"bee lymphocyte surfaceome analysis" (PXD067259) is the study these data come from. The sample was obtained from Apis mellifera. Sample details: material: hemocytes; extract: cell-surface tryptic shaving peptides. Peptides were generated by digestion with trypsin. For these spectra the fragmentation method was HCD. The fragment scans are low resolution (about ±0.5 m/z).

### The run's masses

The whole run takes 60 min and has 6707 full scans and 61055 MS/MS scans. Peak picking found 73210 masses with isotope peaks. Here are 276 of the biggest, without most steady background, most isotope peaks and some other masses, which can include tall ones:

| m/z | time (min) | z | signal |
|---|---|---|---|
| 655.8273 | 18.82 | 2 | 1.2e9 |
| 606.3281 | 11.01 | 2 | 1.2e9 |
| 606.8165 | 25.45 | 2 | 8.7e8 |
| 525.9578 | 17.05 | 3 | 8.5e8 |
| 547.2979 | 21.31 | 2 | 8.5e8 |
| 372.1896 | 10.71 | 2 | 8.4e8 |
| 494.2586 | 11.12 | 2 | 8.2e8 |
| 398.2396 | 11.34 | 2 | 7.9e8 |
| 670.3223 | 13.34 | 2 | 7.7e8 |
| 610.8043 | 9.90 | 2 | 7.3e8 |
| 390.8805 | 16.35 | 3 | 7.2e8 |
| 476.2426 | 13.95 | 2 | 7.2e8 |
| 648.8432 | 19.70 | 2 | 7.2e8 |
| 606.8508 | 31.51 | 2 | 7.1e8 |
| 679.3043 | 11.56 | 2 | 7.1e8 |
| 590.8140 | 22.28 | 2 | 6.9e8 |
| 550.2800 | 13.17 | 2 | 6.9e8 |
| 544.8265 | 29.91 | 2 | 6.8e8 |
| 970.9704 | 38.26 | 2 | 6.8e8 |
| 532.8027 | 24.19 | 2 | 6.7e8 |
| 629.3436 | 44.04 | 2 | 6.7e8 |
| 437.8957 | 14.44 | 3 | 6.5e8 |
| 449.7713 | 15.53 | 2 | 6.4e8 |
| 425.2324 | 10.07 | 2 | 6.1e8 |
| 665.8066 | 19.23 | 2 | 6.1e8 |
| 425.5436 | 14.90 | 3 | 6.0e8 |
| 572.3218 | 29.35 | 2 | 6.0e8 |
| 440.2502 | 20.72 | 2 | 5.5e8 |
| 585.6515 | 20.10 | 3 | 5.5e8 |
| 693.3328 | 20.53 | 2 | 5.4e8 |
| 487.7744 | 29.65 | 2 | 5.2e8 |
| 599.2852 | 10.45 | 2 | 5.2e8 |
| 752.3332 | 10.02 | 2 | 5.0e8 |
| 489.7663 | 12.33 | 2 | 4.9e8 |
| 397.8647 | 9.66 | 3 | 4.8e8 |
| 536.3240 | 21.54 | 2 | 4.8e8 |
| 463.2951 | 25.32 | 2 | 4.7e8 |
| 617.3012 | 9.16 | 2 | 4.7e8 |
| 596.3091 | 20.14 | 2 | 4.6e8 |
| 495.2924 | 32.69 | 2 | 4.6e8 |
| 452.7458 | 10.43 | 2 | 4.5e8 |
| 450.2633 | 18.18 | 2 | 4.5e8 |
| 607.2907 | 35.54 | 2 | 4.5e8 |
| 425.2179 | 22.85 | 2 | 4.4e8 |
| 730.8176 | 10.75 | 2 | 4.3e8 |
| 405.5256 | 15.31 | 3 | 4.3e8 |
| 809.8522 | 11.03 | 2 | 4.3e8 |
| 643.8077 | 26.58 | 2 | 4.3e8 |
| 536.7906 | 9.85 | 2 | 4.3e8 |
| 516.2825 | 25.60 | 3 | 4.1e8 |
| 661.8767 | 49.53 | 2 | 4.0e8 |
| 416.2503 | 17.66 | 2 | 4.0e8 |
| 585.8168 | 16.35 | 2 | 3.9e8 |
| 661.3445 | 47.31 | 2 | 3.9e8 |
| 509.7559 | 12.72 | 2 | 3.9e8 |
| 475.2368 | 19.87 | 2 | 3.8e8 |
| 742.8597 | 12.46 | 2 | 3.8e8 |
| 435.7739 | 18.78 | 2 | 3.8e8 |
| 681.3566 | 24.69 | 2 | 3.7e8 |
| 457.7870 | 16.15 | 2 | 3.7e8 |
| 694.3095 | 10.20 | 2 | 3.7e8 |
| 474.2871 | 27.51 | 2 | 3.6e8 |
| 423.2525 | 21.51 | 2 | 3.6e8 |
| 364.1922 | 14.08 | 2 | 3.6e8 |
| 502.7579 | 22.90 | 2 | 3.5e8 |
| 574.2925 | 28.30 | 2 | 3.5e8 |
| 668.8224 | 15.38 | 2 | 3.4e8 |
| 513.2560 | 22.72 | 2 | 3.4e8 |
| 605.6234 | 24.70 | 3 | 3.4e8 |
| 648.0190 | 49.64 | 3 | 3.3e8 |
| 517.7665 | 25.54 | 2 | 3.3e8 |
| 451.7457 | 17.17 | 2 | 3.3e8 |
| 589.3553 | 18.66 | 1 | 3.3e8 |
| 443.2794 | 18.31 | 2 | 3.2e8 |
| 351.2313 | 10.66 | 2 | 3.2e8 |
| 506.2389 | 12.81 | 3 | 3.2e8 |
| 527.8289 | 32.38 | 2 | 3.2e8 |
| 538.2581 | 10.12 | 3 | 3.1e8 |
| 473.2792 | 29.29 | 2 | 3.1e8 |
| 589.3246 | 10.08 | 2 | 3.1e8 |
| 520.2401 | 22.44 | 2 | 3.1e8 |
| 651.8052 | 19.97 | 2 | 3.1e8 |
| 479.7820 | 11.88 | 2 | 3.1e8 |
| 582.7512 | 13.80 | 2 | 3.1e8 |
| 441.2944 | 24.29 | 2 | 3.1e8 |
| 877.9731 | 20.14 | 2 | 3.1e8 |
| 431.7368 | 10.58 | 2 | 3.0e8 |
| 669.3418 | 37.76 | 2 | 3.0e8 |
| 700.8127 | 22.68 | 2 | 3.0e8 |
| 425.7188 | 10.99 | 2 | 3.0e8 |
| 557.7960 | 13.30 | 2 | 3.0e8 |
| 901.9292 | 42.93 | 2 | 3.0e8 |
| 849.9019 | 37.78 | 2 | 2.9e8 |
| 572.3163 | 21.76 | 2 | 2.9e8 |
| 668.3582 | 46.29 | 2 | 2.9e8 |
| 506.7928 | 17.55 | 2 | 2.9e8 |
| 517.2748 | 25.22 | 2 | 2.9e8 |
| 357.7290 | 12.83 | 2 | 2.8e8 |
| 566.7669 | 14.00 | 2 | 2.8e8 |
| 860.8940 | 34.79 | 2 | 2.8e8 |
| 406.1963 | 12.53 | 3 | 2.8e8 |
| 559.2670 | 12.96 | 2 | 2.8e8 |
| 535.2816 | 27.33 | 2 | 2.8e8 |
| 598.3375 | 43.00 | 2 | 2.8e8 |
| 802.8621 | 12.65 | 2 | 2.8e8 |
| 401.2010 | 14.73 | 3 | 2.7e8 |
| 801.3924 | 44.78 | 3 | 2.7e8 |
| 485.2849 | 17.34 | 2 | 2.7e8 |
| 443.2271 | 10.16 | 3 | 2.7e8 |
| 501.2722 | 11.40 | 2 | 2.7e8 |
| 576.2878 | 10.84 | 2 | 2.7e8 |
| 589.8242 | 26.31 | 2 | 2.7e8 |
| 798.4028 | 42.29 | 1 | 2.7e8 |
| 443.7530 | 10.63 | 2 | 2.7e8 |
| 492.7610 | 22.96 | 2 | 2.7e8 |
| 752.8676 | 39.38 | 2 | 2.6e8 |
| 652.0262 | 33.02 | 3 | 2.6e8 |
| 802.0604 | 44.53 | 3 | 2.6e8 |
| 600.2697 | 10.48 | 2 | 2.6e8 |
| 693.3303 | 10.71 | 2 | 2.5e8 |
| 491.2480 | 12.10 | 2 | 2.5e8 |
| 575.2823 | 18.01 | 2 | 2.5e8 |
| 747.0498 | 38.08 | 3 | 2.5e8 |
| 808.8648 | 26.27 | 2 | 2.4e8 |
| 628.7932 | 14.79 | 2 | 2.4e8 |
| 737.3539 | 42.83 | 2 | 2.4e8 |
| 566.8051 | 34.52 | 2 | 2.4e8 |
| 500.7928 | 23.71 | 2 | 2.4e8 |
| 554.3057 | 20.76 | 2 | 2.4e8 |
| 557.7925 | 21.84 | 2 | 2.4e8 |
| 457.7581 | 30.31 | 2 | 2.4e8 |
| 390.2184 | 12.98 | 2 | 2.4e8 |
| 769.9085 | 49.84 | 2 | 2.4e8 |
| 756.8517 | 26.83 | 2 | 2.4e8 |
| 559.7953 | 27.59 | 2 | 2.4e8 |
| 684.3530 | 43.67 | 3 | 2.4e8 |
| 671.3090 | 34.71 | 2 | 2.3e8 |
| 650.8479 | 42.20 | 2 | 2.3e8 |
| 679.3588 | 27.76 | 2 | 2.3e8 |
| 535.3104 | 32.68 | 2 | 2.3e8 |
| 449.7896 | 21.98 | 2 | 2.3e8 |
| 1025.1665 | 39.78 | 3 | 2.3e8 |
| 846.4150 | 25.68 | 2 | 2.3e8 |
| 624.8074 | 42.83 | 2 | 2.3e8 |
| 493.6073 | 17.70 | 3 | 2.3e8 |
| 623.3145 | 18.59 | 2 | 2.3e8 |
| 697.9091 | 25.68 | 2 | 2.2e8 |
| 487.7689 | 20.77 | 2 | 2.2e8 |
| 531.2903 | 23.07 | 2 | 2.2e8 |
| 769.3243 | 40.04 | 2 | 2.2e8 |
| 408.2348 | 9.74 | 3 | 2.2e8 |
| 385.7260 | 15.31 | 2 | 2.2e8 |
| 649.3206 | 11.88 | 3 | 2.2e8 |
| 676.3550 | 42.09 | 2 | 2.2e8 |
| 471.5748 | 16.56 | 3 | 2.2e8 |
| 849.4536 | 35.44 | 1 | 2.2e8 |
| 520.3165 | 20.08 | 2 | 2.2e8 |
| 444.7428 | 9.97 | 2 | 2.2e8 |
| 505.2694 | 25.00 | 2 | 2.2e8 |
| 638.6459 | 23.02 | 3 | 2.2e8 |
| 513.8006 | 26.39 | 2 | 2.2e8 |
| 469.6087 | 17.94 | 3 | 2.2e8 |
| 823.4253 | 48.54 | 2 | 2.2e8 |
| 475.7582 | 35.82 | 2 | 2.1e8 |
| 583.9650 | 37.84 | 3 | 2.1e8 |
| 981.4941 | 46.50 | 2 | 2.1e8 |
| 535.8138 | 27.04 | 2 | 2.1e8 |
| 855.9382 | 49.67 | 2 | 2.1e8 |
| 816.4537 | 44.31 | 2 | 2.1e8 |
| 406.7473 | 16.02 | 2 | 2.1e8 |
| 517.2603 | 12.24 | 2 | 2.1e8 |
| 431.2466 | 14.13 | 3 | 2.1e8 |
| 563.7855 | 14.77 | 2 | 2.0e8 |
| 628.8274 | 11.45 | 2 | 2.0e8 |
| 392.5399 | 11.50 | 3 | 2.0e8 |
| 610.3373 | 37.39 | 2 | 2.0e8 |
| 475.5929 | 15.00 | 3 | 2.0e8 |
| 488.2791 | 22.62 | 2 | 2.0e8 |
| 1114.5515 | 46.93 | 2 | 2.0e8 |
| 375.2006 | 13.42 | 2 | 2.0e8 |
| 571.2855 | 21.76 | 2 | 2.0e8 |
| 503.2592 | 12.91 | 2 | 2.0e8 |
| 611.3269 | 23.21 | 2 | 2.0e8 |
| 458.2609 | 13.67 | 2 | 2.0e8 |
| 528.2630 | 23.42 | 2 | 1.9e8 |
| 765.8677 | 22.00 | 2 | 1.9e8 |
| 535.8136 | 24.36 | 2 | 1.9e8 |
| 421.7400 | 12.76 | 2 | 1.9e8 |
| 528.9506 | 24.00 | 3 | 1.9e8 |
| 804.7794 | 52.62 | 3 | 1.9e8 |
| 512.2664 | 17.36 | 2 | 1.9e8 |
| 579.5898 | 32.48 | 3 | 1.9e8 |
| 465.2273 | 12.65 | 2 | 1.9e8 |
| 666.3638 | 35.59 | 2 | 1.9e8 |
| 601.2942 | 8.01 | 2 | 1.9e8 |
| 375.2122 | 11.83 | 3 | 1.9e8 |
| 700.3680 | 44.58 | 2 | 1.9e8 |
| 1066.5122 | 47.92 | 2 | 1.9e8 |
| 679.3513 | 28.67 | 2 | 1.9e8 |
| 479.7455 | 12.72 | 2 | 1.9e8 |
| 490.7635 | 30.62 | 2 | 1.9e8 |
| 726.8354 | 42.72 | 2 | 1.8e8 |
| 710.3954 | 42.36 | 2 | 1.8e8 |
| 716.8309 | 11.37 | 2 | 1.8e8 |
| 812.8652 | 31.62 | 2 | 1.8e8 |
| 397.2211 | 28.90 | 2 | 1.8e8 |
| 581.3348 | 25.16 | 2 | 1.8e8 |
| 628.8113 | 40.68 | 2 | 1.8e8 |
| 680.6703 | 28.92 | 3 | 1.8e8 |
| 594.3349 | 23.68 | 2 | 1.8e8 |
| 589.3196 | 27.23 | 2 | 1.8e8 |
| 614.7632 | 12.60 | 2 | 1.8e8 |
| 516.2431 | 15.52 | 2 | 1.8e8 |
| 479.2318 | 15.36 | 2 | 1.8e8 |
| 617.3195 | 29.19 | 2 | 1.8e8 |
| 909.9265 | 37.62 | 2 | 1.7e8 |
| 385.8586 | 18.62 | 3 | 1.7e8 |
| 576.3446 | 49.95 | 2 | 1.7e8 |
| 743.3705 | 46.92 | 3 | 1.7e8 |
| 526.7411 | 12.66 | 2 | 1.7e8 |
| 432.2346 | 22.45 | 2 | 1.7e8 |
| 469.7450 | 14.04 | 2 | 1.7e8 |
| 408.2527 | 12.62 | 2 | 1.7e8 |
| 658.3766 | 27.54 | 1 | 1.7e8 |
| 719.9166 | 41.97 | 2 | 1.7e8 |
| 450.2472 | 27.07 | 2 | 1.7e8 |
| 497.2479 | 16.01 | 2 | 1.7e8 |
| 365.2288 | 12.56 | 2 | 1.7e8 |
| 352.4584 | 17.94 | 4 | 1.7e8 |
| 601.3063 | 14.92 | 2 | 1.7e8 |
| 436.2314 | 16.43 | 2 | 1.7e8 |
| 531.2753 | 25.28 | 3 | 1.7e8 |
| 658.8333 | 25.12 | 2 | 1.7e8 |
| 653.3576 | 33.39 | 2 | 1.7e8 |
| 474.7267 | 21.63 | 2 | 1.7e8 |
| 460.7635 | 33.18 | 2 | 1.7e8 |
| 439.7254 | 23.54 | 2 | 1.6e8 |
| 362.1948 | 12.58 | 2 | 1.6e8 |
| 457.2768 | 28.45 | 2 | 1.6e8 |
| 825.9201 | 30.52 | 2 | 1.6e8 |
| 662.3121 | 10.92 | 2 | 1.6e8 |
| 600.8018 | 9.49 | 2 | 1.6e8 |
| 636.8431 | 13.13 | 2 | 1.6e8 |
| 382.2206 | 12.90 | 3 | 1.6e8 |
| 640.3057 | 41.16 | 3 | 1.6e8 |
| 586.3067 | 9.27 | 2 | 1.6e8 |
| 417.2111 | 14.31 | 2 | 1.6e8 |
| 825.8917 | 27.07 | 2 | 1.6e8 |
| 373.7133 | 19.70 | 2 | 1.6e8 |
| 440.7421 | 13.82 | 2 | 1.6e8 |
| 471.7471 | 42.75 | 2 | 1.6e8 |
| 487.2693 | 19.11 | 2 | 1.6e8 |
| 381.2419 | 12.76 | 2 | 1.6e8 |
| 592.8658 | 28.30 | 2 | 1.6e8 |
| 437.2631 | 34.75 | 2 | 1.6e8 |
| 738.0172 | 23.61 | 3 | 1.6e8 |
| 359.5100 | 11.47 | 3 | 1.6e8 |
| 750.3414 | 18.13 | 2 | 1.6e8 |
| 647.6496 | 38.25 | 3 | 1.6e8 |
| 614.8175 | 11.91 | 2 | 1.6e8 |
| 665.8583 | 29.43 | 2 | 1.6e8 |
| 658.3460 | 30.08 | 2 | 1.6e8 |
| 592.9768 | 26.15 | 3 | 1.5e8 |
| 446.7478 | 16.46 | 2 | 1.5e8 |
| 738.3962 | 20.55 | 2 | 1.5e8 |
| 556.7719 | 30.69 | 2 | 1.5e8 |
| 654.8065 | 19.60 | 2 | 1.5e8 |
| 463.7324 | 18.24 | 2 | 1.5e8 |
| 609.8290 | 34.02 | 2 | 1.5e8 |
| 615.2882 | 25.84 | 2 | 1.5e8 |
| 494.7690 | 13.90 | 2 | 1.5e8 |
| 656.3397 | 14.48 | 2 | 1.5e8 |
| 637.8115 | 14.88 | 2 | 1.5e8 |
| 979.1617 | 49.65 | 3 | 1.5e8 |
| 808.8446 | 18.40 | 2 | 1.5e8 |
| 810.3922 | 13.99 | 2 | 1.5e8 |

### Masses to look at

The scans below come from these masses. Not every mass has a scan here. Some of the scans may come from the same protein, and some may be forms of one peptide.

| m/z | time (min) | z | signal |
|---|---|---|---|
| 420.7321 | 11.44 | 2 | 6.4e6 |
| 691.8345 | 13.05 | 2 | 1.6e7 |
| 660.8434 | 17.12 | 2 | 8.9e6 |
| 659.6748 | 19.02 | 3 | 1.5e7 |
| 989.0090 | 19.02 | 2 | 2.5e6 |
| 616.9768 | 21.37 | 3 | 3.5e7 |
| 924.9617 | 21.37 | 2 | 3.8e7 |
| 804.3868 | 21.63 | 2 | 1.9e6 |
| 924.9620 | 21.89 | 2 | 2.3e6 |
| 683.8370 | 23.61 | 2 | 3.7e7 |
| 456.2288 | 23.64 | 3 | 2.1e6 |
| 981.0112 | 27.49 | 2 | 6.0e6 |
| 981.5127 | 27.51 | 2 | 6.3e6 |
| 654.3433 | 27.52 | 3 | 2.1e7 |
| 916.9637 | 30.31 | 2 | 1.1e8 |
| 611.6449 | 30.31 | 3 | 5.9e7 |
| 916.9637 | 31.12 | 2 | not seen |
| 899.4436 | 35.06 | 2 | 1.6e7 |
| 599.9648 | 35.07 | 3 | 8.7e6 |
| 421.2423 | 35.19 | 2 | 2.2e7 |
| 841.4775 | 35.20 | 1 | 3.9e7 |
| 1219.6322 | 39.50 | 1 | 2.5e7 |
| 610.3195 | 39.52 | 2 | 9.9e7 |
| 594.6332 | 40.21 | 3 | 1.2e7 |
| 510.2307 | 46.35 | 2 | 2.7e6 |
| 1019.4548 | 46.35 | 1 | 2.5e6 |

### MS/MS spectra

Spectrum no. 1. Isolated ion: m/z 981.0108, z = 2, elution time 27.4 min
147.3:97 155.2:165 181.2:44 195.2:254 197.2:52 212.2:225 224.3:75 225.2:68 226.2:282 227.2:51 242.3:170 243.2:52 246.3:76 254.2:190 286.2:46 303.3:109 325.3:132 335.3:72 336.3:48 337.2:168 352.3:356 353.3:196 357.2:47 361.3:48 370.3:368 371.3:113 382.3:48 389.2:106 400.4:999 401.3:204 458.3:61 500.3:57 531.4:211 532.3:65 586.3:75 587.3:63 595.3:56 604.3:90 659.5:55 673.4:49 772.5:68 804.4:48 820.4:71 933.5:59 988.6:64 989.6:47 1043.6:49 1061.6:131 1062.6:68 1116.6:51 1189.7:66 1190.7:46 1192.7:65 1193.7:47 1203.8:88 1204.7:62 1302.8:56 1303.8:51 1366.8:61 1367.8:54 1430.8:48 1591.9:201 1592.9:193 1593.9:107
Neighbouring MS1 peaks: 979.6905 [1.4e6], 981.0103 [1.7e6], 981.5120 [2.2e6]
Fragment matches: 147.3 [y1], 224.3 [b2-H2O], 242.3 [b2], 246.3 [y2], 286.2 [y3-NH3], 303.3 [y3], 352.3 [b3-H2O], 370.3 [b3], 371.3 [b3 iso1], 382.3 [y4-H2O], 400.4 [y4], 401.3 [y4 iso1], 531.4 [y5], 532.3 [y5 iso1], 659.5 [y6], 772.5 [y7], 988.6 [y9], 989.6 [y9 iso1], 1043.6 [b9-NH3], 1116.6 [y10], 1189.7 [b10], 1190.7 [b10 iso1], 1203.8 [y11], 1204.7 [y11 iso1], 1302.8 [b11], 1303.8 [b11 iso1], 1366.8 [y12], 1367.8 [y12 iso1], 1430.8 [b12], 1591.9 [y14], 1592.9 [y14 iso1]
Interpretation: KLQPQYSQSELQMPGVK
Posterior probability: 99%
Not ruled out: none found

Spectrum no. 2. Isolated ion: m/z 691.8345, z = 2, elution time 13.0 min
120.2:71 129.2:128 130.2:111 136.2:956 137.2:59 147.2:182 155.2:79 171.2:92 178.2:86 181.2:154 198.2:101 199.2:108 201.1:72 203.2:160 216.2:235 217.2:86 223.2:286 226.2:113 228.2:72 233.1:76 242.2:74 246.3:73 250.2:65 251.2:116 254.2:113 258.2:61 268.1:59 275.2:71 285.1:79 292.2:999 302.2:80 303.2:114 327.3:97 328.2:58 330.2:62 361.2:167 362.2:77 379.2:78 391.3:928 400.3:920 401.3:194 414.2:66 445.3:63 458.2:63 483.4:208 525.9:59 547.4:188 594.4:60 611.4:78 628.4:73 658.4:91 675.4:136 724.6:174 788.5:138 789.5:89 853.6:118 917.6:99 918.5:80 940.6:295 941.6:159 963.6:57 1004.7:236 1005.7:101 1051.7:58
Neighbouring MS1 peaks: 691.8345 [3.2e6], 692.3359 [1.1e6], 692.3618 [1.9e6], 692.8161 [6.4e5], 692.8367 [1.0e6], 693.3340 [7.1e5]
Relative to scan 1, this peptide measures about 578.35 Da lighter. Shared peaks include scan 1's y1, y2, y3 and y4. Shifted by that mass: that scan's y12 to 788.5 (y7 here).
Fragment matches: 129.2 [y1-H2O], 147.2 [y1], 223.2 [a2], 228.2 [y2-H2O], 233.1 [b2-H2O], 246.3 [y2], 251.2 [b2], 303.2 [y3], 361.2 [b3-H2O], 379.2 [b3], 400.3 [y4], 401.3 [y4 iso1], 547.4 [y5], 658.4 [y6-NH3], 675.4 [y6], 788.5 [y7], 789.5 [y7 iso1], 917.6 [y8], 1004.7 [y9], 1005.7 [y9 iso1]
Interpretation: YSQSELQM(+15.99)PGVK
Posterior probability: 99%
Not ruled out: none found

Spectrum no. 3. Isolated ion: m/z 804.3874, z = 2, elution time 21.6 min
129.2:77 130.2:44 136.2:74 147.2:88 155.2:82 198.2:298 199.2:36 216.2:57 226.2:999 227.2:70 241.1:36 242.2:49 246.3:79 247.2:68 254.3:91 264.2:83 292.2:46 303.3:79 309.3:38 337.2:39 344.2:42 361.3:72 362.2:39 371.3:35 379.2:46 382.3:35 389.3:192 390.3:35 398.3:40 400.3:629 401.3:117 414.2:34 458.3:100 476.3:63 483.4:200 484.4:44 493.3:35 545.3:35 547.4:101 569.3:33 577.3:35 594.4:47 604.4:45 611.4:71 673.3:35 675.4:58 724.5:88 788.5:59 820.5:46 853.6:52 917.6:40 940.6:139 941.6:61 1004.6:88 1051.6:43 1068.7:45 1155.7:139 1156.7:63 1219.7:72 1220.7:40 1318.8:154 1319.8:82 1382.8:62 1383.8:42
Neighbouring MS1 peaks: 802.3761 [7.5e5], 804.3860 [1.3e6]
Against scan 2, the neutral mass is about 225.11 Da heavier. Recurring here: scan 2's y2, y3, y4, y5, y6, y7, y8 and y9. Shifted by that mass: that scan's b2 to 476.3 (b4 here), b3 to 604.4 (b5 here).
Fragment matches: 129.2 [y1-H2O], 136.2 [immonium Y], 147.2 [y1], 198.2 [a2], 226.2 [b2], 246.3 [y2], 303.3 [y3], 361.3 [a3], 371.3 [b3-H2O], 382.3 [y4-H2O], 389.3 [b3], 390.3 [b3 iso1], 400.3 [y4], 401.3 [y4 iso1], 458.3 [b4-H2O], 476.3 [b4], 547.4 [y5], 604.4 [b5], 673.3 [b6-H2O], 675.4 [y6], 788.5 [y7], 820.5 [b7], 917.6 [y8], 1004.6 [y9], 1219.7 [y11], 1220.7 [y11 iso1], 1382.8 [y12], 1383.8 [y12 iso1]
Interpretation: PQYSQSELQM(+15.99)PGVK
Posterior probability: 99%
Not ruled out: none found

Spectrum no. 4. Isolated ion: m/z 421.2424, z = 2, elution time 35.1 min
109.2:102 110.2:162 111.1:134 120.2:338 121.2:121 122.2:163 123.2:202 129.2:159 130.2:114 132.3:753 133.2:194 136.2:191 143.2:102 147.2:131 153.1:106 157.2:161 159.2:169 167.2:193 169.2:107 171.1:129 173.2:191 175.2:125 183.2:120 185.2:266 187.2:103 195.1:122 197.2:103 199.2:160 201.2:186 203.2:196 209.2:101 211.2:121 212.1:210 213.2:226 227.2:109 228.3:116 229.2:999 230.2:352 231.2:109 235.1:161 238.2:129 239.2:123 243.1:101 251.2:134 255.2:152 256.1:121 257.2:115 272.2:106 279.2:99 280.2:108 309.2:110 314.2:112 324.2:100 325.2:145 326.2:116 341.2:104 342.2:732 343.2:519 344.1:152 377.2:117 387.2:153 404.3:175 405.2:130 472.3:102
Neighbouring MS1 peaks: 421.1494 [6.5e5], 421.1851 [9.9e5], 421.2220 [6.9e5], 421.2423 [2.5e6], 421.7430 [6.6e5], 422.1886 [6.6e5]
Fragment matches: 132.3 [y1], 185.2 [y2-H2O], 201.2 [a2], 203.2 [y2], 211.2 [b2-H2O], 212.1 [b2-NH3], 229.2 [b2], 314.2 [a3], 324.2 [b3-H2O], 325.2 [b3-NH3], 342.2 [b3], 387.2 [y4]
Interpretation: NNLIPSAL
Posterior probability: 98%
Not ruled out: none found

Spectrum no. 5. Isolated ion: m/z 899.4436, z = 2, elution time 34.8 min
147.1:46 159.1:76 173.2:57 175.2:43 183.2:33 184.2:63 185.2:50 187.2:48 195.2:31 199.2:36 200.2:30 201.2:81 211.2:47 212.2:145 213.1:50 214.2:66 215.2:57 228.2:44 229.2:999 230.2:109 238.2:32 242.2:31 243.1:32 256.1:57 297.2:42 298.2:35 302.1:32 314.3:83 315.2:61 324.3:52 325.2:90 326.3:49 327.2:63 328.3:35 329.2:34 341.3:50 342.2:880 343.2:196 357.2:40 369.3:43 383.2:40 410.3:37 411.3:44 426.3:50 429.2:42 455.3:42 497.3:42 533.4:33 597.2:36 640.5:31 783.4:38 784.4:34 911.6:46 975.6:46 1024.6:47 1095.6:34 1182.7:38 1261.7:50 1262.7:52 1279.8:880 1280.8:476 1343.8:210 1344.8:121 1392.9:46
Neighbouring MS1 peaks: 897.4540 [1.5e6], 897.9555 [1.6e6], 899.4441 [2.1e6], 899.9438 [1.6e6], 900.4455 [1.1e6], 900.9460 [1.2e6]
Relative to scan 4, this peptide measures about 956.40 Da heavier. The peaks in common include that scan's b2 and b3. Moved by the same mass: that scan's y4 to 1343.8 (y12 here).
Fragment matches: 175.2 [y1], 201.2 [a2], 211.2 [b2-H2O], 212.2 [b2-NH3], 229.2 [b2], 314.3 [a3], 324.3 [b3-H2O], 325.2 [b3-NH3], 342.2 [b3], 455.3 [b4], 597.2 [y5], 975.6 [y8], 1343.8 [y12], 1344.8 [y12 iso1]
Interpretation: NNLIPSALQSYSTSM(+15.99)R
Posterior probability: 90%
Not ruled out: none found

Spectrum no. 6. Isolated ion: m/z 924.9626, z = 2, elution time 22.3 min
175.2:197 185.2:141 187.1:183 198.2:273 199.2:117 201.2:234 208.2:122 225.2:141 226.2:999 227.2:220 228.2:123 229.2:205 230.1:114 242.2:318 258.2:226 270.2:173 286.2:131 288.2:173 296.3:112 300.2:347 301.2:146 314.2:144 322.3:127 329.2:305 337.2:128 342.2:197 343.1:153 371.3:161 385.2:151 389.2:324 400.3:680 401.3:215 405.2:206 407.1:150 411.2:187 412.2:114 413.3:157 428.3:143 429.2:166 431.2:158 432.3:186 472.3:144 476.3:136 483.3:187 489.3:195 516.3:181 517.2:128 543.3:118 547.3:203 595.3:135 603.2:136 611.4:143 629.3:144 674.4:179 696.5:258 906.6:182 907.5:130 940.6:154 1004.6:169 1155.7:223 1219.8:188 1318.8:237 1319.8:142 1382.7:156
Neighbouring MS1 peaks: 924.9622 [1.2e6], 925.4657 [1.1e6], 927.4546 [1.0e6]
Against scan 3, this peptide measures about 241.15 Da heavier. The peaks in common include that scan's y4, y5, y9, y11 and y12.
Fragment matches: 225.2 [b2-NH3], 229.2 [y2-NH3], 242.2 [b2], 286.2 [y3-NH3], 322.3 [b3-NH3], 400.3 [y4], 401.3 [y4 iso1], 547.3 [y5], 1004.6 [y9], 1219.8 [y11], 1382.7 [y12]
Interpretation: LQPQYSQSELQM(+15.99)PGVK
Posterior probability: 90%
Not ruled out: none found

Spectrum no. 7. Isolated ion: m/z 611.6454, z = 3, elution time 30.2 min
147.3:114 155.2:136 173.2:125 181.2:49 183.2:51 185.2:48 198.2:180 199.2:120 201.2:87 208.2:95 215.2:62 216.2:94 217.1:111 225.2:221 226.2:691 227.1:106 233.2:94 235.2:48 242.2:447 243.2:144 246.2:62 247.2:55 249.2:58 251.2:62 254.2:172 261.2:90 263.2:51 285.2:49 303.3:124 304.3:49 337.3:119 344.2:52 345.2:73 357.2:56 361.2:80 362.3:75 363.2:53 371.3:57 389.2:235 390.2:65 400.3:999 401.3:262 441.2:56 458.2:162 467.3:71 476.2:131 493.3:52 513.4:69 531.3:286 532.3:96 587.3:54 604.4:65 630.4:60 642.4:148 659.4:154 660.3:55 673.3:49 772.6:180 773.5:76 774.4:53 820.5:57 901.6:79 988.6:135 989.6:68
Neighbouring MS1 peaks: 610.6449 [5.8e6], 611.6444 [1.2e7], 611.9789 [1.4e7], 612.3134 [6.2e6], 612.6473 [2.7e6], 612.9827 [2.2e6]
Against scan 6, this peptide measures about 16.00 Da lighter. The peaks in common include that scan's b2 and y4. Shifted by that mass: that scan's y5 to 531.3, y9 to 988.6.
Fragment matches: 147.3 [y1], 225.2 [b2-NH3], 242.2 [b2], 246.2 [y2], 285.2 [y3-H2O], 303.3 [y3], 400.3 [y4], 401.3 [y4 iso1], 467.3 [b4], 513.4 [y5-H2O], 531.3 [y5], 532.3 [y5 iso1], 630.4 [b5], 642.4 [y6-NH3], 659.4 [y6], 660.3 [y6 iso1], 772.6 [y7], 773.5 [y7 iso1], 901.6 [y8], 988.6 [y9], 989.6 [y9 iso1]
Interpretation: LQPQYSQSELQMPGVK
Posterior probability: 99%
Not ruled out: none found

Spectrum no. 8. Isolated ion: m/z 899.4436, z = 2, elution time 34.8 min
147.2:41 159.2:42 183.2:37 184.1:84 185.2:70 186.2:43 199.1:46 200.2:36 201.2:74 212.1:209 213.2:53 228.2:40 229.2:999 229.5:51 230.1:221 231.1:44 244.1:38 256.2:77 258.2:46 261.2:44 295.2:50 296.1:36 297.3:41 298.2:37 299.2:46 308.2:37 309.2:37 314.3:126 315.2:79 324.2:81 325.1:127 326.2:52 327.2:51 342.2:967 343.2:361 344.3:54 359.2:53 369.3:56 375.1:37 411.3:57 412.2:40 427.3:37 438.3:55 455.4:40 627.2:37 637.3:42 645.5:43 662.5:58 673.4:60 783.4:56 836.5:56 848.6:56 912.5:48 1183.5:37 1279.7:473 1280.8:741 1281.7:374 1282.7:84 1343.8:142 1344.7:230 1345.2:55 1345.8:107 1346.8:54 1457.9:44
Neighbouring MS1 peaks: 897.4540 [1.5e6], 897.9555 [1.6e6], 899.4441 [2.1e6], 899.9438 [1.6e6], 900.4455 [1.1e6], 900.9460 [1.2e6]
Same precursor as scan 5 and at about the same time. The peaks in common include scan 5's b2, b3, b4 and y12.
Fragment matches: 201.2 [a2], 212.1 [b2-NH3], 229.2 [b2], 314.3 [a3], 324.2 [b3-H2O], 325.1 [b3-NH3], 342.2 [b3], 427.3 [a4], 438.3 [b4-NH3], 455.4 [b4], 1343.8 [y12]
Interpretation: NNLIPSALQSYSTSM(+15.99)R
Posterior probability: 60%
Not ruled out: something else (prob. 40%)

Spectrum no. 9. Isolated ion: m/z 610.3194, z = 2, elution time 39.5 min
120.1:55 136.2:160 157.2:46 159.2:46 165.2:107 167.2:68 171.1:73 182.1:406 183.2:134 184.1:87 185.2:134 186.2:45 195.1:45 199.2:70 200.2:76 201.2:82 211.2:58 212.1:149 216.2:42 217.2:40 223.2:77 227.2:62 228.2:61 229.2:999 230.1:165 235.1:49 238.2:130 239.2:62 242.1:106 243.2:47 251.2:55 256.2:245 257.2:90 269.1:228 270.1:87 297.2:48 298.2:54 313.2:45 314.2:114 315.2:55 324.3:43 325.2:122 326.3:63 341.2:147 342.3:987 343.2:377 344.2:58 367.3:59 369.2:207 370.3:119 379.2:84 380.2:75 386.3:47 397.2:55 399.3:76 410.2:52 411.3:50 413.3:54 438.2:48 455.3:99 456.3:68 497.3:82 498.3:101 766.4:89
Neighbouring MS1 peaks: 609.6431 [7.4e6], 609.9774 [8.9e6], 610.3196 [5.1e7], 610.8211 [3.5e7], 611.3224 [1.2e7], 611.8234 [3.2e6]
Against scan 5, the neutral mass is about 578.25 Da lighter. Shared peaks include scan 5's b2, b3 and b4. Shifted by that mass: scan 5's y8 to 397.2 (y3 here).
Fragment matches: 136.2 [immonium Y], 182.1 [y1], 201.2 [a2], 211.2 [b2-H2O], 212.1 [b2-NH3], 229.2 [b2], 251.2 [y2-H2O], 269.1 [y2], 314.2 [a3], 324.3 [b3-H2O], 325.2 [b3-NH3], 342.3 [b3], 379.2 [y3-H2O], 397.2 [y3], 438.2 [b4-NH3], 455.3 [b4]
Interpretation: NNLIPSALQSY
Posterior probability: 99%
Not ruled out: none found

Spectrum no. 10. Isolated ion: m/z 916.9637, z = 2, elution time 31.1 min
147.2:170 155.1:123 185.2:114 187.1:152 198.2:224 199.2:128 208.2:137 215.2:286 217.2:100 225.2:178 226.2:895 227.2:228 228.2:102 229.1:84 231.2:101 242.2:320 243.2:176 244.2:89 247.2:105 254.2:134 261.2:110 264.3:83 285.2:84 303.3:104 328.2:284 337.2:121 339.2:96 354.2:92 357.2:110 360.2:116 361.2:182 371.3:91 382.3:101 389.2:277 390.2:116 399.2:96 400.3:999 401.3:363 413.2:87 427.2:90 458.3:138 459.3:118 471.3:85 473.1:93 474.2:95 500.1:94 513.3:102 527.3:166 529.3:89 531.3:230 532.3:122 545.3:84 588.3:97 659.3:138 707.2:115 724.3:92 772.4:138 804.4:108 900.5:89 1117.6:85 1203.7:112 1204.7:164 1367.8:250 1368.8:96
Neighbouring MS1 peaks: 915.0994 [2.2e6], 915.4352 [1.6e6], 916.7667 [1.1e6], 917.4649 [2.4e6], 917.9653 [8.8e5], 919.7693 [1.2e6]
The same neutral mass as scan 7, in a different charge state. The peaks in common include that scan's b2, y1, y3, y4, y5, y6 and y7.
Fragment matches: 147.2 [y1], 225.2 [b2-NH3], 242.2 [b2], 285.2 [y3-H2O], 303.3 [y3], 339.2 [b3], 382.3 [y4-H2O], 400.3 [y4], 401.3 [y4 iso1], 513.3 [y5-H2O], 531.3 [y5], 659.3 [y6], 772.4 [y7], 1203.7 [y11]
Interpretation: LQPQYSQSELQMPGVK
Posterior probability: 99%
Not ruled out: none found

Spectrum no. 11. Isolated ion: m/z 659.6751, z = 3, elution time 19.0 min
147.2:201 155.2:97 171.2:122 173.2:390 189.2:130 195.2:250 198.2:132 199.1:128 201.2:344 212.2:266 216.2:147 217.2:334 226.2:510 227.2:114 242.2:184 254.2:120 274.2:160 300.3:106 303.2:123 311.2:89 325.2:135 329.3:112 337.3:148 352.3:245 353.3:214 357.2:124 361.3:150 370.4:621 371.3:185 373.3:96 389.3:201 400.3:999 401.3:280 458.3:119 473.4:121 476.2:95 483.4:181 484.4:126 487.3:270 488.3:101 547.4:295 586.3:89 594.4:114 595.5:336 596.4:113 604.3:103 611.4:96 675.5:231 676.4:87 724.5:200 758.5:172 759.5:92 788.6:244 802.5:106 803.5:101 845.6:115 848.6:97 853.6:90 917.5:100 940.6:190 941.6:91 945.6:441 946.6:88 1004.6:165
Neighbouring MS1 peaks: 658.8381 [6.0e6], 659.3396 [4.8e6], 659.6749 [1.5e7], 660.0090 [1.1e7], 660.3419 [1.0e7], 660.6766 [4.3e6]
Relative to scan 1, the neutral mass is about 16.00 Da heavier. Recurring here: scan 1's b2, b3, y1, y3 and y4. Moved by the same mass: scan 1's y5 to 547.4, y6 to 675.5, y7 to 788.6, y9 to 1004.6.
Fragment matches: 147.2 [y1], 242.2 [b2], 303.2 [y3], 352.3 [b3-H2O], 370.4 [b3], 371.3 [b3 iso1], 400.3 [y4], 401.3 [y4 iso1], 487.3 [b8++], 547.4 [y5], 595.5 [b5 or b10++], 675.5 [y6], 676.4 [y6 iso1], 758.5 [b6], 759.5 [b6 iso1], 788.6 [y7], 845.6 [b7], 917.5 [y8], 1004.6 [y9]
Interpretation: KLQPQYSQSELQM(+15.99)PGVK
Posterior probability: 99%
Not ruled out: none found

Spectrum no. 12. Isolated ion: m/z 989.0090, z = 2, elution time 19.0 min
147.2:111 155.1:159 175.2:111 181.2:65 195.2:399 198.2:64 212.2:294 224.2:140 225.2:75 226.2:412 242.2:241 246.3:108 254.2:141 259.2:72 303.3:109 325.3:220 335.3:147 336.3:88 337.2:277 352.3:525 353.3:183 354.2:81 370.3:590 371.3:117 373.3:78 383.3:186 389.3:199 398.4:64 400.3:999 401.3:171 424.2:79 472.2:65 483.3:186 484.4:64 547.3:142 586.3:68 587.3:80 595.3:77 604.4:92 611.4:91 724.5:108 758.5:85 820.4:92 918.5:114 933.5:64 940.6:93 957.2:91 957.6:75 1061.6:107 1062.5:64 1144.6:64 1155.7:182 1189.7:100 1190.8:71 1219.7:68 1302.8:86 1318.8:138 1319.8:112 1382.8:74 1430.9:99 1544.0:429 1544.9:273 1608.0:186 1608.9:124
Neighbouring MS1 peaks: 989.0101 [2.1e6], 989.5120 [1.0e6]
Same neutral mass as scan 11, at another charge and at about the same time. Recurring here: that scan's b2, b3, b6, y1, y3, y4 and y5.
Fragment matches: 147.2 [y1], 224.2 [b2-H2O], 242.2 [b2], 246.3 [y2], 303.3 [y3], 352.3 [b3-H2O], 370.3 [b3], 371.3 [b3 iso1], 383.3 [y4-NH3], 400.3 [y4], 401.3 [y4 iso1], 547.3 [y5], 595.3 [b5], 758.5 [b6], 1189.7 [b10], 1190.8 [b10 iso1], 1219.7 [y11], 1302.8 [b11], 1382.8 [y12], 1430.9 [b12], 1608.0 [y14], 1608.9 [y14 iso1]
Interpretation: KLQPQYSQSELQM(+15.99)PGVK
Posterior probability: 99%
Not ruled out: none found

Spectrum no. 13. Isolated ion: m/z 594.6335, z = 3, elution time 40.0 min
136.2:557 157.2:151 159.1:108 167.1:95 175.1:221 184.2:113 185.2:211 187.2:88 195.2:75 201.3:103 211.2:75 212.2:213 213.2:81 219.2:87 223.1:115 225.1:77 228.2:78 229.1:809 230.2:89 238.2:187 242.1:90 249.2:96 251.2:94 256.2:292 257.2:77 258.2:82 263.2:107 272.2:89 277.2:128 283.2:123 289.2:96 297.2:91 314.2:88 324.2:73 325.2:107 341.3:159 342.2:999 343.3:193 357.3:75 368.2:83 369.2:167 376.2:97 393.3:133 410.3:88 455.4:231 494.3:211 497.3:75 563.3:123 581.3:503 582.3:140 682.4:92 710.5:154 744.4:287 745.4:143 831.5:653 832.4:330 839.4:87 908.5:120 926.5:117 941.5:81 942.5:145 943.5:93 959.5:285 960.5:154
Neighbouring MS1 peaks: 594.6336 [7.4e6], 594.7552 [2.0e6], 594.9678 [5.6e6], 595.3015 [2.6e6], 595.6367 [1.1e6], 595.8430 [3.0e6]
Compared with scan 5, the neutral mass is about 15.99 Da lighter. Shared peaks include that scan's b2, b3, b4 and y1. Moved by the same mass: that scan's y5 to 581.3, y8 to 959.5.
Fragment matches: 136.2 [immonium Y], 157.2 [y1-H2O], 175.1 [y1], 211.2 [b2-H2O], 212.2 [b2-NH3], 228.2 [b4++], 229.1 [b2], 289.2 [y2-NH3], 314.2 [a3], 324.2 [b3-H2O], 325.2 [b3-NH3], 342.2 [b3], 376.2 [y3-NH3], 393.3 [y3], 455.4 [b4], 494.3 [y4], 581.3 [y5], 582.3 [y5 iso1], 682.4 [a7], 710.5 [b7], 744.4 [y6], 745.4 [y6 iso1], 831.5 [y7], 832.4 [y7 iso1], 959.5 [y8], 960.5 [y8 iso1]
Interpretation: NNLIPSALQSYSTSMR
Posterior probability: 99%
Not ruled out: none found

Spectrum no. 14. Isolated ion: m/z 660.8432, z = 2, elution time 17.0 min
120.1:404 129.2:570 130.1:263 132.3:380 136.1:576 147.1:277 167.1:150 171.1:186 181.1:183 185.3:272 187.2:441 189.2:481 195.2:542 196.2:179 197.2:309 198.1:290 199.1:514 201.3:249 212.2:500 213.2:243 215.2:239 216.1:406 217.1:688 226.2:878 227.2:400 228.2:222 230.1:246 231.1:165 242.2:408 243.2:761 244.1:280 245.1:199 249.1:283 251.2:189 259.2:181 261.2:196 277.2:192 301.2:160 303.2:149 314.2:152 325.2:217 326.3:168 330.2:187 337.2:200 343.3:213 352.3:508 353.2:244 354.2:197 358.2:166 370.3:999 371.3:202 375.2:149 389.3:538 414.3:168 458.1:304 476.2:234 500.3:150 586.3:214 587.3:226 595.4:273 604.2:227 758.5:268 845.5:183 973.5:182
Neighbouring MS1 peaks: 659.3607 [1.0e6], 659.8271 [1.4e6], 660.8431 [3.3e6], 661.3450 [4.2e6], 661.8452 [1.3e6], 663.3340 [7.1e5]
Compared with scan 1, the neutral mass is about 640.34 Da lighter. Shared peaks include that scan's b2 and b3. Shifted by that mass: that scan's y7 to 132.3 (y1 here), y10 to 476.2 (y4 here).
Fragment matches: 132.3 [y1], 136.1 [immonium Y], 242.2 [b2], 261.2 [y2], 330.2 [y3-H2O], 352.3 [b3-H2O], 370.3 [b3], 371.3 [b3 iso1], 476.2 [y4], 595.4 [b5], 758.5 [b6], 845.5 [b7], 973.5 [b8]
Interpretation: KLQPQYSQSEL
Posterior probability: 99%
Not ruled out: none found

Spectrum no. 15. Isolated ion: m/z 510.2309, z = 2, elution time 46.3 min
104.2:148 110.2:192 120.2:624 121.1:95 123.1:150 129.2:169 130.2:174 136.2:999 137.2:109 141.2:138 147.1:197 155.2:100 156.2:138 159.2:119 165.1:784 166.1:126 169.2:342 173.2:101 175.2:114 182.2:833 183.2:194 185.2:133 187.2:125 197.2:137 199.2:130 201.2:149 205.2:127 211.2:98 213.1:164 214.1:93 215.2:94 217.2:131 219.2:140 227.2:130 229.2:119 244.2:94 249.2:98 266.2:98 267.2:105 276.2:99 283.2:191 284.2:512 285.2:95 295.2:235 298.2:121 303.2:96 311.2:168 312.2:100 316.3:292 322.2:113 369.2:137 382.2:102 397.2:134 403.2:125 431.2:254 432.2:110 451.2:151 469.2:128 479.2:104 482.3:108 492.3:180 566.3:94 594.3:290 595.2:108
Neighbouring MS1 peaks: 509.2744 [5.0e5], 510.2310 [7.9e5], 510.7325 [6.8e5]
Fragment matches: 104.2 [immonium M], 120.2 [immonium F], 136.2 [immonium Y], 182.2 [y1], 185.2 [a2], 213.1 [b2], 266.2 [b3-H2O], 284.2 [b3], 295.2 [y2], 431.2 [b4], 594.3 [b5], 595.2 [b5 iso1]
Interpretation: DPAFYMLY
Posterior probability: 99%
Not ruled out: none found

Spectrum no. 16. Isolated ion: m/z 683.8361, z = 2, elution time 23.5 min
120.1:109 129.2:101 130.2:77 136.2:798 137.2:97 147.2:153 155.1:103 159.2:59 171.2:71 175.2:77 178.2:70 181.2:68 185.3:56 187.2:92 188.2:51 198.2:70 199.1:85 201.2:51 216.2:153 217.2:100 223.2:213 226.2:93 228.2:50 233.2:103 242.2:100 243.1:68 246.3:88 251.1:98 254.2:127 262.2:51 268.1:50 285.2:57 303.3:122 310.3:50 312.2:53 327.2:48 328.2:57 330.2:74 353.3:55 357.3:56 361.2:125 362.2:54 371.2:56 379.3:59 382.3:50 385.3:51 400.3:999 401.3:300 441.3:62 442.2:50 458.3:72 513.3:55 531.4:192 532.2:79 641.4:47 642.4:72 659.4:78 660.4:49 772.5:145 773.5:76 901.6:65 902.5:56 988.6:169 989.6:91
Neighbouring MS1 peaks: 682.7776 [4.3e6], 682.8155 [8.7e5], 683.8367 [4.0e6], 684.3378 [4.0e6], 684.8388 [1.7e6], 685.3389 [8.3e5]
Relative to scan 2, this peptide measures about 16.00 Da lighter. Recurring here: scan 2's b2, b3, y1, y2, y3 and y4. Shifted by that mass: scan 2's y5 to 531.4, y6 to 659.4, y7 to 772.5, y8 to 901.6, y9 to 988.6.
Fragment matches: 129.2 [y1-H2O], 147.2 [y1], 223.2 [a2], 228.2 [y2-H2O], 233.2 [b2-H2O], 246.3 [y2], 251.1 [b2], 285.2 [y3-H2O], 303.3 [y3], 330.2 [y6++], 361.2 [b3-H2O], 379.3 [b3], 382.3 [y4-H2O], 400.3 [y4], 401.3 [y4 iso1], 513.3 [y5-H2O], 531.4 [y5], 532.2 [y5 iso1], 641.4 [y6-H2O], 642.4 [y6-NH3], 659.4 [y6], 772.5 [y7], 773.5 [y7 iso1], 901.6 [y8], 988.6 [y9], 989.6 [y9 iso1]
Interpretation: YSQSELQMPGVK
Posterior probability: 99%
Not ruled out: none found

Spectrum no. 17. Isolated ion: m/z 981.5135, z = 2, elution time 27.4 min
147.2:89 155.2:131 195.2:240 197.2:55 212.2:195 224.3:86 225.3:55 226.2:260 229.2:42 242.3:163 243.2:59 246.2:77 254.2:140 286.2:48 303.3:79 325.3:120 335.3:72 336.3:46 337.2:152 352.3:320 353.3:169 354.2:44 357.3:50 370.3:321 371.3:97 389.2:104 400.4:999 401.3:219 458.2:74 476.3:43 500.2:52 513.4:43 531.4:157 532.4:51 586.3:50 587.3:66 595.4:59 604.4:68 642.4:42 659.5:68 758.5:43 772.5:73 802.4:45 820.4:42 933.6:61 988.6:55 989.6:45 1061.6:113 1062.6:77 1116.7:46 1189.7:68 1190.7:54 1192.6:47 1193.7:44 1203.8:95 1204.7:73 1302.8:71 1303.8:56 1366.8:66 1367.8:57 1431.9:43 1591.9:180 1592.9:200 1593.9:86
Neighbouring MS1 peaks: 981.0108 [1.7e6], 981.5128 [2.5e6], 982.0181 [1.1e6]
Fragment matches: 147.2 [y1], 224.3 [b2-H2O], 229.2 [y2-NH3], 242.3 [b2], 246.2 [y2], 286.2 [y3-NH3], 303.3 [y3], 352.3 [b3-H2O], 370.3 [b3], 371.3 [b3 iso1], 400.4 [y4], 401.3 [y4 iso1], 513.4 [y5-H2O], 531.4 [y5], 532.4 [y5 iso1], 595.4 [b5], 642.4 [y6-NH3], 659.5 [y6], 758.5 [b6], 772.5 [y7], 988.6 [y9], 1116.7 [y10], 1189.7 [b10], 1190.7 [b10 iso1], 1203.8 [y11], 1204.7 [y11 iso1], 1302.8 [b11], 1303.8 [b11 iso1], 1366.8 [y12], 1367.8 [y12 iso1], 1591.9 [y14], 1592.9 [y14 iso1]
Interpretation: KLQPQYSQSELQMPGVK as its M+1 isotope
Posterior probability: 99%
Not ruled out: none found

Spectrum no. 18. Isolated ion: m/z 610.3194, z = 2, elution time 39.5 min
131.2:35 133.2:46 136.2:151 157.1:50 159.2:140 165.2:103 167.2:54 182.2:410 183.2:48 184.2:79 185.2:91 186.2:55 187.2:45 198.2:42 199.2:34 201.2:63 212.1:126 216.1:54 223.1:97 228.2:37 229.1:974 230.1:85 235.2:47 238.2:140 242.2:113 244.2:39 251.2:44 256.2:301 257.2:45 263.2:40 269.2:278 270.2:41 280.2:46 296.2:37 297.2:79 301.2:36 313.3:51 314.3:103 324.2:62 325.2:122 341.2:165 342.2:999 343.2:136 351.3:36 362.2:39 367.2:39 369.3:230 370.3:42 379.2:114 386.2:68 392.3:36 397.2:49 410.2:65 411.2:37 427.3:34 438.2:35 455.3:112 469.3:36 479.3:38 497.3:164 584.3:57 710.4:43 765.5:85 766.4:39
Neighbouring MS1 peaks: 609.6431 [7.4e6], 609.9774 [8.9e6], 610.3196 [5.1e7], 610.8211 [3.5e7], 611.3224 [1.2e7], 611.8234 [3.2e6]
The same precursor as scan 9 and at about the same time. Recurring here: that scan's b2, b3, b4, y1, y2 and y3.
Fragment matches: 136.2 [immonium Y], 182.2 [y1], 201.2 [a2], 212.1 [b2-NH3], 229.1 [b2], 251.2 [y2-H2O], 269.2 [y2], 314.3 [a3], 324.2 [b3-H2O], 325.2 [b3-NH3], 342.2 [b3], 379.2 [y3-H2O], 397.2 [y3], 427.3 [a4], 455.3 [b4], 710.4 [b7], 765.5 [y7], 766.4 [y7 iso1]
Interpretation: NNLIPSALQSY
Posterior probability: 99%
Not ruled out: none found

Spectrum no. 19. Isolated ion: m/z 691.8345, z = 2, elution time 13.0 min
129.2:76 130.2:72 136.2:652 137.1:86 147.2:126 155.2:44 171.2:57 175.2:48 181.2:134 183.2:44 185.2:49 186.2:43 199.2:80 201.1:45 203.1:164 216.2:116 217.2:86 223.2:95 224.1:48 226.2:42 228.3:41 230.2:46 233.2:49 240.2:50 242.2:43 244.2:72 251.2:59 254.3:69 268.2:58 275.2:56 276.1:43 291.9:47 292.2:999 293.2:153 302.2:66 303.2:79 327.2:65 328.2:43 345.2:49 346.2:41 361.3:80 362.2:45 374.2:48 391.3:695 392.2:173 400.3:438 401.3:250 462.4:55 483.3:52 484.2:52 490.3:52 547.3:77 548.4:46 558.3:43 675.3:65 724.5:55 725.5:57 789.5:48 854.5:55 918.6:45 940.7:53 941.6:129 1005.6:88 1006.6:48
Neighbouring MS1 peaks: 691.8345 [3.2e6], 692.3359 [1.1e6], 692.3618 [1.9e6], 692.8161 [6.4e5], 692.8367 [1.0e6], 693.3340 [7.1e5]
The same precursor as scan 2 and at about the same time. Recurring here: that scan's b2, y1, y3, y4, y5 and y6.
Fragment matches: 147.2 [y1], 223.2 [a2], 228.3 [y2-H2O], 233.2 [b2-H2O], 251.2 [b2], 303.2 [y3], 361.3 [b3-H2O], 400.3 [y4], 547.3 [y5], 675.3 [y6]
Interpretation: YSQSELQM(+15.99)PGVK
Posterior probability: 99%
Not ruled out: none found

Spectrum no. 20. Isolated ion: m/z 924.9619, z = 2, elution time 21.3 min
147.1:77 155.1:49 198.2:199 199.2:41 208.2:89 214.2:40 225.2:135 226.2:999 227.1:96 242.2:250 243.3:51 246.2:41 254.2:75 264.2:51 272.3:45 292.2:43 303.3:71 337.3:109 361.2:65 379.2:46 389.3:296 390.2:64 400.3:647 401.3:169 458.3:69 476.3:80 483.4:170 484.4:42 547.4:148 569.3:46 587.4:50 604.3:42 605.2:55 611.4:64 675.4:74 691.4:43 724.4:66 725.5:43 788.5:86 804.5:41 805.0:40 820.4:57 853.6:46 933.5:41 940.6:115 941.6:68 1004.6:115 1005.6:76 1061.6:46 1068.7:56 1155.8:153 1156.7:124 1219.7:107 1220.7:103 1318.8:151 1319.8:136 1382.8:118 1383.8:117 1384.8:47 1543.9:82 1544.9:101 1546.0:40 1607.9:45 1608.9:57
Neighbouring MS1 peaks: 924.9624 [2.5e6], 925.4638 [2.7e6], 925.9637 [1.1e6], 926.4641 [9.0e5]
Same precursor as scan 6. The peaks in common include that scan's b2, y4, y5, y9, y11 and y12.
Fragment matches: 147.1 [y1], 214.2 [a2], 225.2 [b2-NH3], 242.2 [b2], 246.2 [y2], 303.3 [y3], 400.3 [y4], 401.3 [y4 iso1], 547.4 [y5], 675.4 [y6], 788.5 [y7], 804.5 [y14++], 1004.6 [y9], 1005.6 [y9 iso1], 1061.6 [b9], 1219.7 [y11], 1220.7 [y11 iso1], 1382.8 [y12], 1383.8 [y12 iso1], 1607.9 [y14]
Interpretation: LQPQYSQSELQM(+15.99)PGVK
Posterior probability: 99%
Not ruled out: none found

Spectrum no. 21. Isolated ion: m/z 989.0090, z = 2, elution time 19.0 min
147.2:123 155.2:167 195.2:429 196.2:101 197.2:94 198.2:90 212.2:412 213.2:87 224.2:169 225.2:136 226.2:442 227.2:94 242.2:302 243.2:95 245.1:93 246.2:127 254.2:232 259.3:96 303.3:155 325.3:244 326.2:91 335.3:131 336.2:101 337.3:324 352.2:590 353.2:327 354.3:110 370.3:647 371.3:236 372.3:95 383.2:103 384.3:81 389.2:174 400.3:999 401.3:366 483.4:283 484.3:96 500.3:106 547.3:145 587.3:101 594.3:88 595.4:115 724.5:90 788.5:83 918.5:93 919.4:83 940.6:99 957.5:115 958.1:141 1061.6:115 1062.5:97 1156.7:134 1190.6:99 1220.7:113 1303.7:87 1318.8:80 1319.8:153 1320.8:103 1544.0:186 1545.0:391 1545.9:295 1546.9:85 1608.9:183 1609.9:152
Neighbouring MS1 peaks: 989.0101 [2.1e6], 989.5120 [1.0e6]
Same precursor as scan 12 and at about the same time. Recurring here: scan 12's b2, b3, b5, y1, y2, y3, y4 and y5.
Fragment matches: 147.2 [y1], 224.2 [b2-H2O], 242.2 [b2], 246.2 [y2], 303.3 [y3], 352.2 [b3-H2O], 370.3 [b3], 371.3 [b3 iso1], 383.2 [y4-NH3], 400.3 [y4], 401.3 [y4 iso1], 547.3 [y5], 595.4 [b5], 788.5 [y7]
Interpretation: KLQPQYSQSELQM(+15.99)PGVK
Posterior probability: 99%
Not ruled out: none found

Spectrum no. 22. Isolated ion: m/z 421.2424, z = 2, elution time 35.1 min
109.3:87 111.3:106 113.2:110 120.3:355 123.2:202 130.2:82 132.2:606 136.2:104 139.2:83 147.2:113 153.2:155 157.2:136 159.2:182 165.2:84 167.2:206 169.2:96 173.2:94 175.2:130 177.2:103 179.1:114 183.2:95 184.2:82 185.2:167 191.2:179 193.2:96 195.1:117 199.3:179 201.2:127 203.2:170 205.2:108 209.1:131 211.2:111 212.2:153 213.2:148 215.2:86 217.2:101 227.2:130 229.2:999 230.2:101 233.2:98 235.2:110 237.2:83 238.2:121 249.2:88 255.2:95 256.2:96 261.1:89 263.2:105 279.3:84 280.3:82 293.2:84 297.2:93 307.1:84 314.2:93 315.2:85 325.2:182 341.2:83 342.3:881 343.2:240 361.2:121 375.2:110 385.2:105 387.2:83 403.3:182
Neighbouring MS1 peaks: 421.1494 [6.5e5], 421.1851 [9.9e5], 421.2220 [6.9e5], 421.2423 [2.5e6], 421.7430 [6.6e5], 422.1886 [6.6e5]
Same precursor as scan 4 and at about the same time. Shared peaks include that scan's b2, b3, y1, y2 and y4.
Fragment matches: 132.2 [y1], 201.2 [a2], 203.2 [y2], 212.2 [b2-NH3], 229.2 [b2], 314.2 [a3], 325.2 [b3-NH3], 342.3 [b3], 387.2 [y4]
Interpretation: NNLIPSAL
Posterior probability: 95%
Not ruled out: none found

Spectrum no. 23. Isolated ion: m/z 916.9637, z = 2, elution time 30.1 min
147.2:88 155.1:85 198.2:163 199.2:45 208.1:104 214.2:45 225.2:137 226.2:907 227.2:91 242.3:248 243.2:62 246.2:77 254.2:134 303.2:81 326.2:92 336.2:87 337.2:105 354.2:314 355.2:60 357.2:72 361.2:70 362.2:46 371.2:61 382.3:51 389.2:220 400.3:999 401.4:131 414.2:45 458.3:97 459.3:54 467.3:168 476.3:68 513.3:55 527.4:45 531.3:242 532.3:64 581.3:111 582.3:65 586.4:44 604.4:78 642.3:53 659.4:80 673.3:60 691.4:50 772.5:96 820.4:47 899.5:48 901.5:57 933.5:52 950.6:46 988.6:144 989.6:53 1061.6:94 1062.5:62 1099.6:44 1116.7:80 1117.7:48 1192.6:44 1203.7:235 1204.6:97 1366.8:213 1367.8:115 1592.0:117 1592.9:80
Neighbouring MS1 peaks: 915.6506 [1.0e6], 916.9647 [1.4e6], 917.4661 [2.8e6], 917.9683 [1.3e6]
Same precursor as scan 10. The peaks in common include scan 10's b2, y1, y3, y4, y5, y6, y7 and y11.
Fragment matches: 147.2 [y1], 214.2 [a2], 225.2 [b2-NH3], 242.3 [b2], 246.2 [y2], 303.2 [y3], 382.3 [y4-H2O], 400.3 [y4], 401.4 [y4 iso1], 467.3 [b4], 531.3 [y5], 532.3 [y5 iso1], 642.3 [y6-NH3], 659.4 [y6], 772.5 [y7], 901.5 [y8], 988.6 [y9], 989.6 [y9 iso1], 1061.6 [b9], 1062.5 [b9 iso1], 1099.6 [y10-NH3], 1116.7 [y10], 1117.7 [y10 iso1], 1203.7 [y11], 1204.6 [y11 iso1], 1366.8 [y12], 1367.8 [y12 iso1], 1592.0 [y14], 1592.9 [y14 iso1]
Interpretation: LQPQYSQSELQMPGVK
Posterior probability: 99%
Not ruled out: none found

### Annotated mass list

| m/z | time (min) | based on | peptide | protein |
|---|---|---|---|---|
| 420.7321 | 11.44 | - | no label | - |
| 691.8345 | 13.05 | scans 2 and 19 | YSQSELQM(+15.99)PGVK | Hex70c |
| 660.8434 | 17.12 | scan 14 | KLQPQYSQSEL | Hex70c |
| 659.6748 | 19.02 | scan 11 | KLQPQYSQSELQM(+15.99)PGVK | Hex70c |
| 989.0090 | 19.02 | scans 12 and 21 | KLQPQYSQSELQM(+15.99)PGVK | Hex70c |
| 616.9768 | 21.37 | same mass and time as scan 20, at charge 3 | LQPQYSQSELQM(+15.99)PGVK | Hex70c |
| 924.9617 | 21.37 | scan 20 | LQPQYSQSELQM(+15.99)PGVK | Hex70c |
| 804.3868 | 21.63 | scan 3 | PQYSQSELQM(+15.99)PGVK | Hex70c |
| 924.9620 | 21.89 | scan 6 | LQPQYSQSELQM(+15.99)PGVK | Hex70c |
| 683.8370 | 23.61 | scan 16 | YSQSELQMPGVK | Hex70c |
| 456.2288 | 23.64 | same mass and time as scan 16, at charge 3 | YSQSELQMPGVK | Hex70c |
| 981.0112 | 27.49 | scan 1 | KLQPQYSQSELQMPGVK | Hex70c |
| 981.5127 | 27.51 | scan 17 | KLQPQYSQSELQMPGVK as its M+1 isotope | Hex70c |
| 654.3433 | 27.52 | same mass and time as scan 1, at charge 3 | KLQPQYSQSELQMPGVK | Hex70c |
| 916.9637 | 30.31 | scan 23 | LQPQYSQSELQMPGVK | Hex70c |
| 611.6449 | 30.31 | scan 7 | LQPQYSQSELQMPGVK | Hex70c |
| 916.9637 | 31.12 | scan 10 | LQPQYSQSELQMPGVK | Hex70c |
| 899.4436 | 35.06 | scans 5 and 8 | NNLIPSALQSYSTSM(+15.99)R | Hex70c |
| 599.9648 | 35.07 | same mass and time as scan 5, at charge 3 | NNLIPSALQSYSTSM(+15.99)R | Hex70c |
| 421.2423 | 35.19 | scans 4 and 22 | NNLIPSAL | Hex70c |
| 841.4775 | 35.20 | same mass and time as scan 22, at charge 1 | NNLIPSAL | Hex70c |
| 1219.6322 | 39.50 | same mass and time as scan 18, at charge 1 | NNLIPSALQSY | Hex70c |
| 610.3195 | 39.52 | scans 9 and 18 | NNLIPSALQSY | Hex70c |
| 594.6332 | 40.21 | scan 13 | NNLIPSALQSYSTSMR | Hex70c |
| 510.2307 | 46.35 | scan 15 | DPAFYMLY | Hex70c |
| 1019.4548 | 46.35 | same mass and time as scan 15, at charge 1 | DPAFYMLY | Hex70c |

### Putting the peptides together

- Scans 1, 2, 3, 4, 5, 6, 7, 9, 10, 11, 12, 13, 14, 15, 16, 17, 18, 19, 20, 21, 22 and 23: 9 peptides of Hexamerin 70c (Hex70c, A0A8U1C2Y4). These scans cover residues 401-424 and 436-452 of its 686 residues. Scan 8 may belong here too.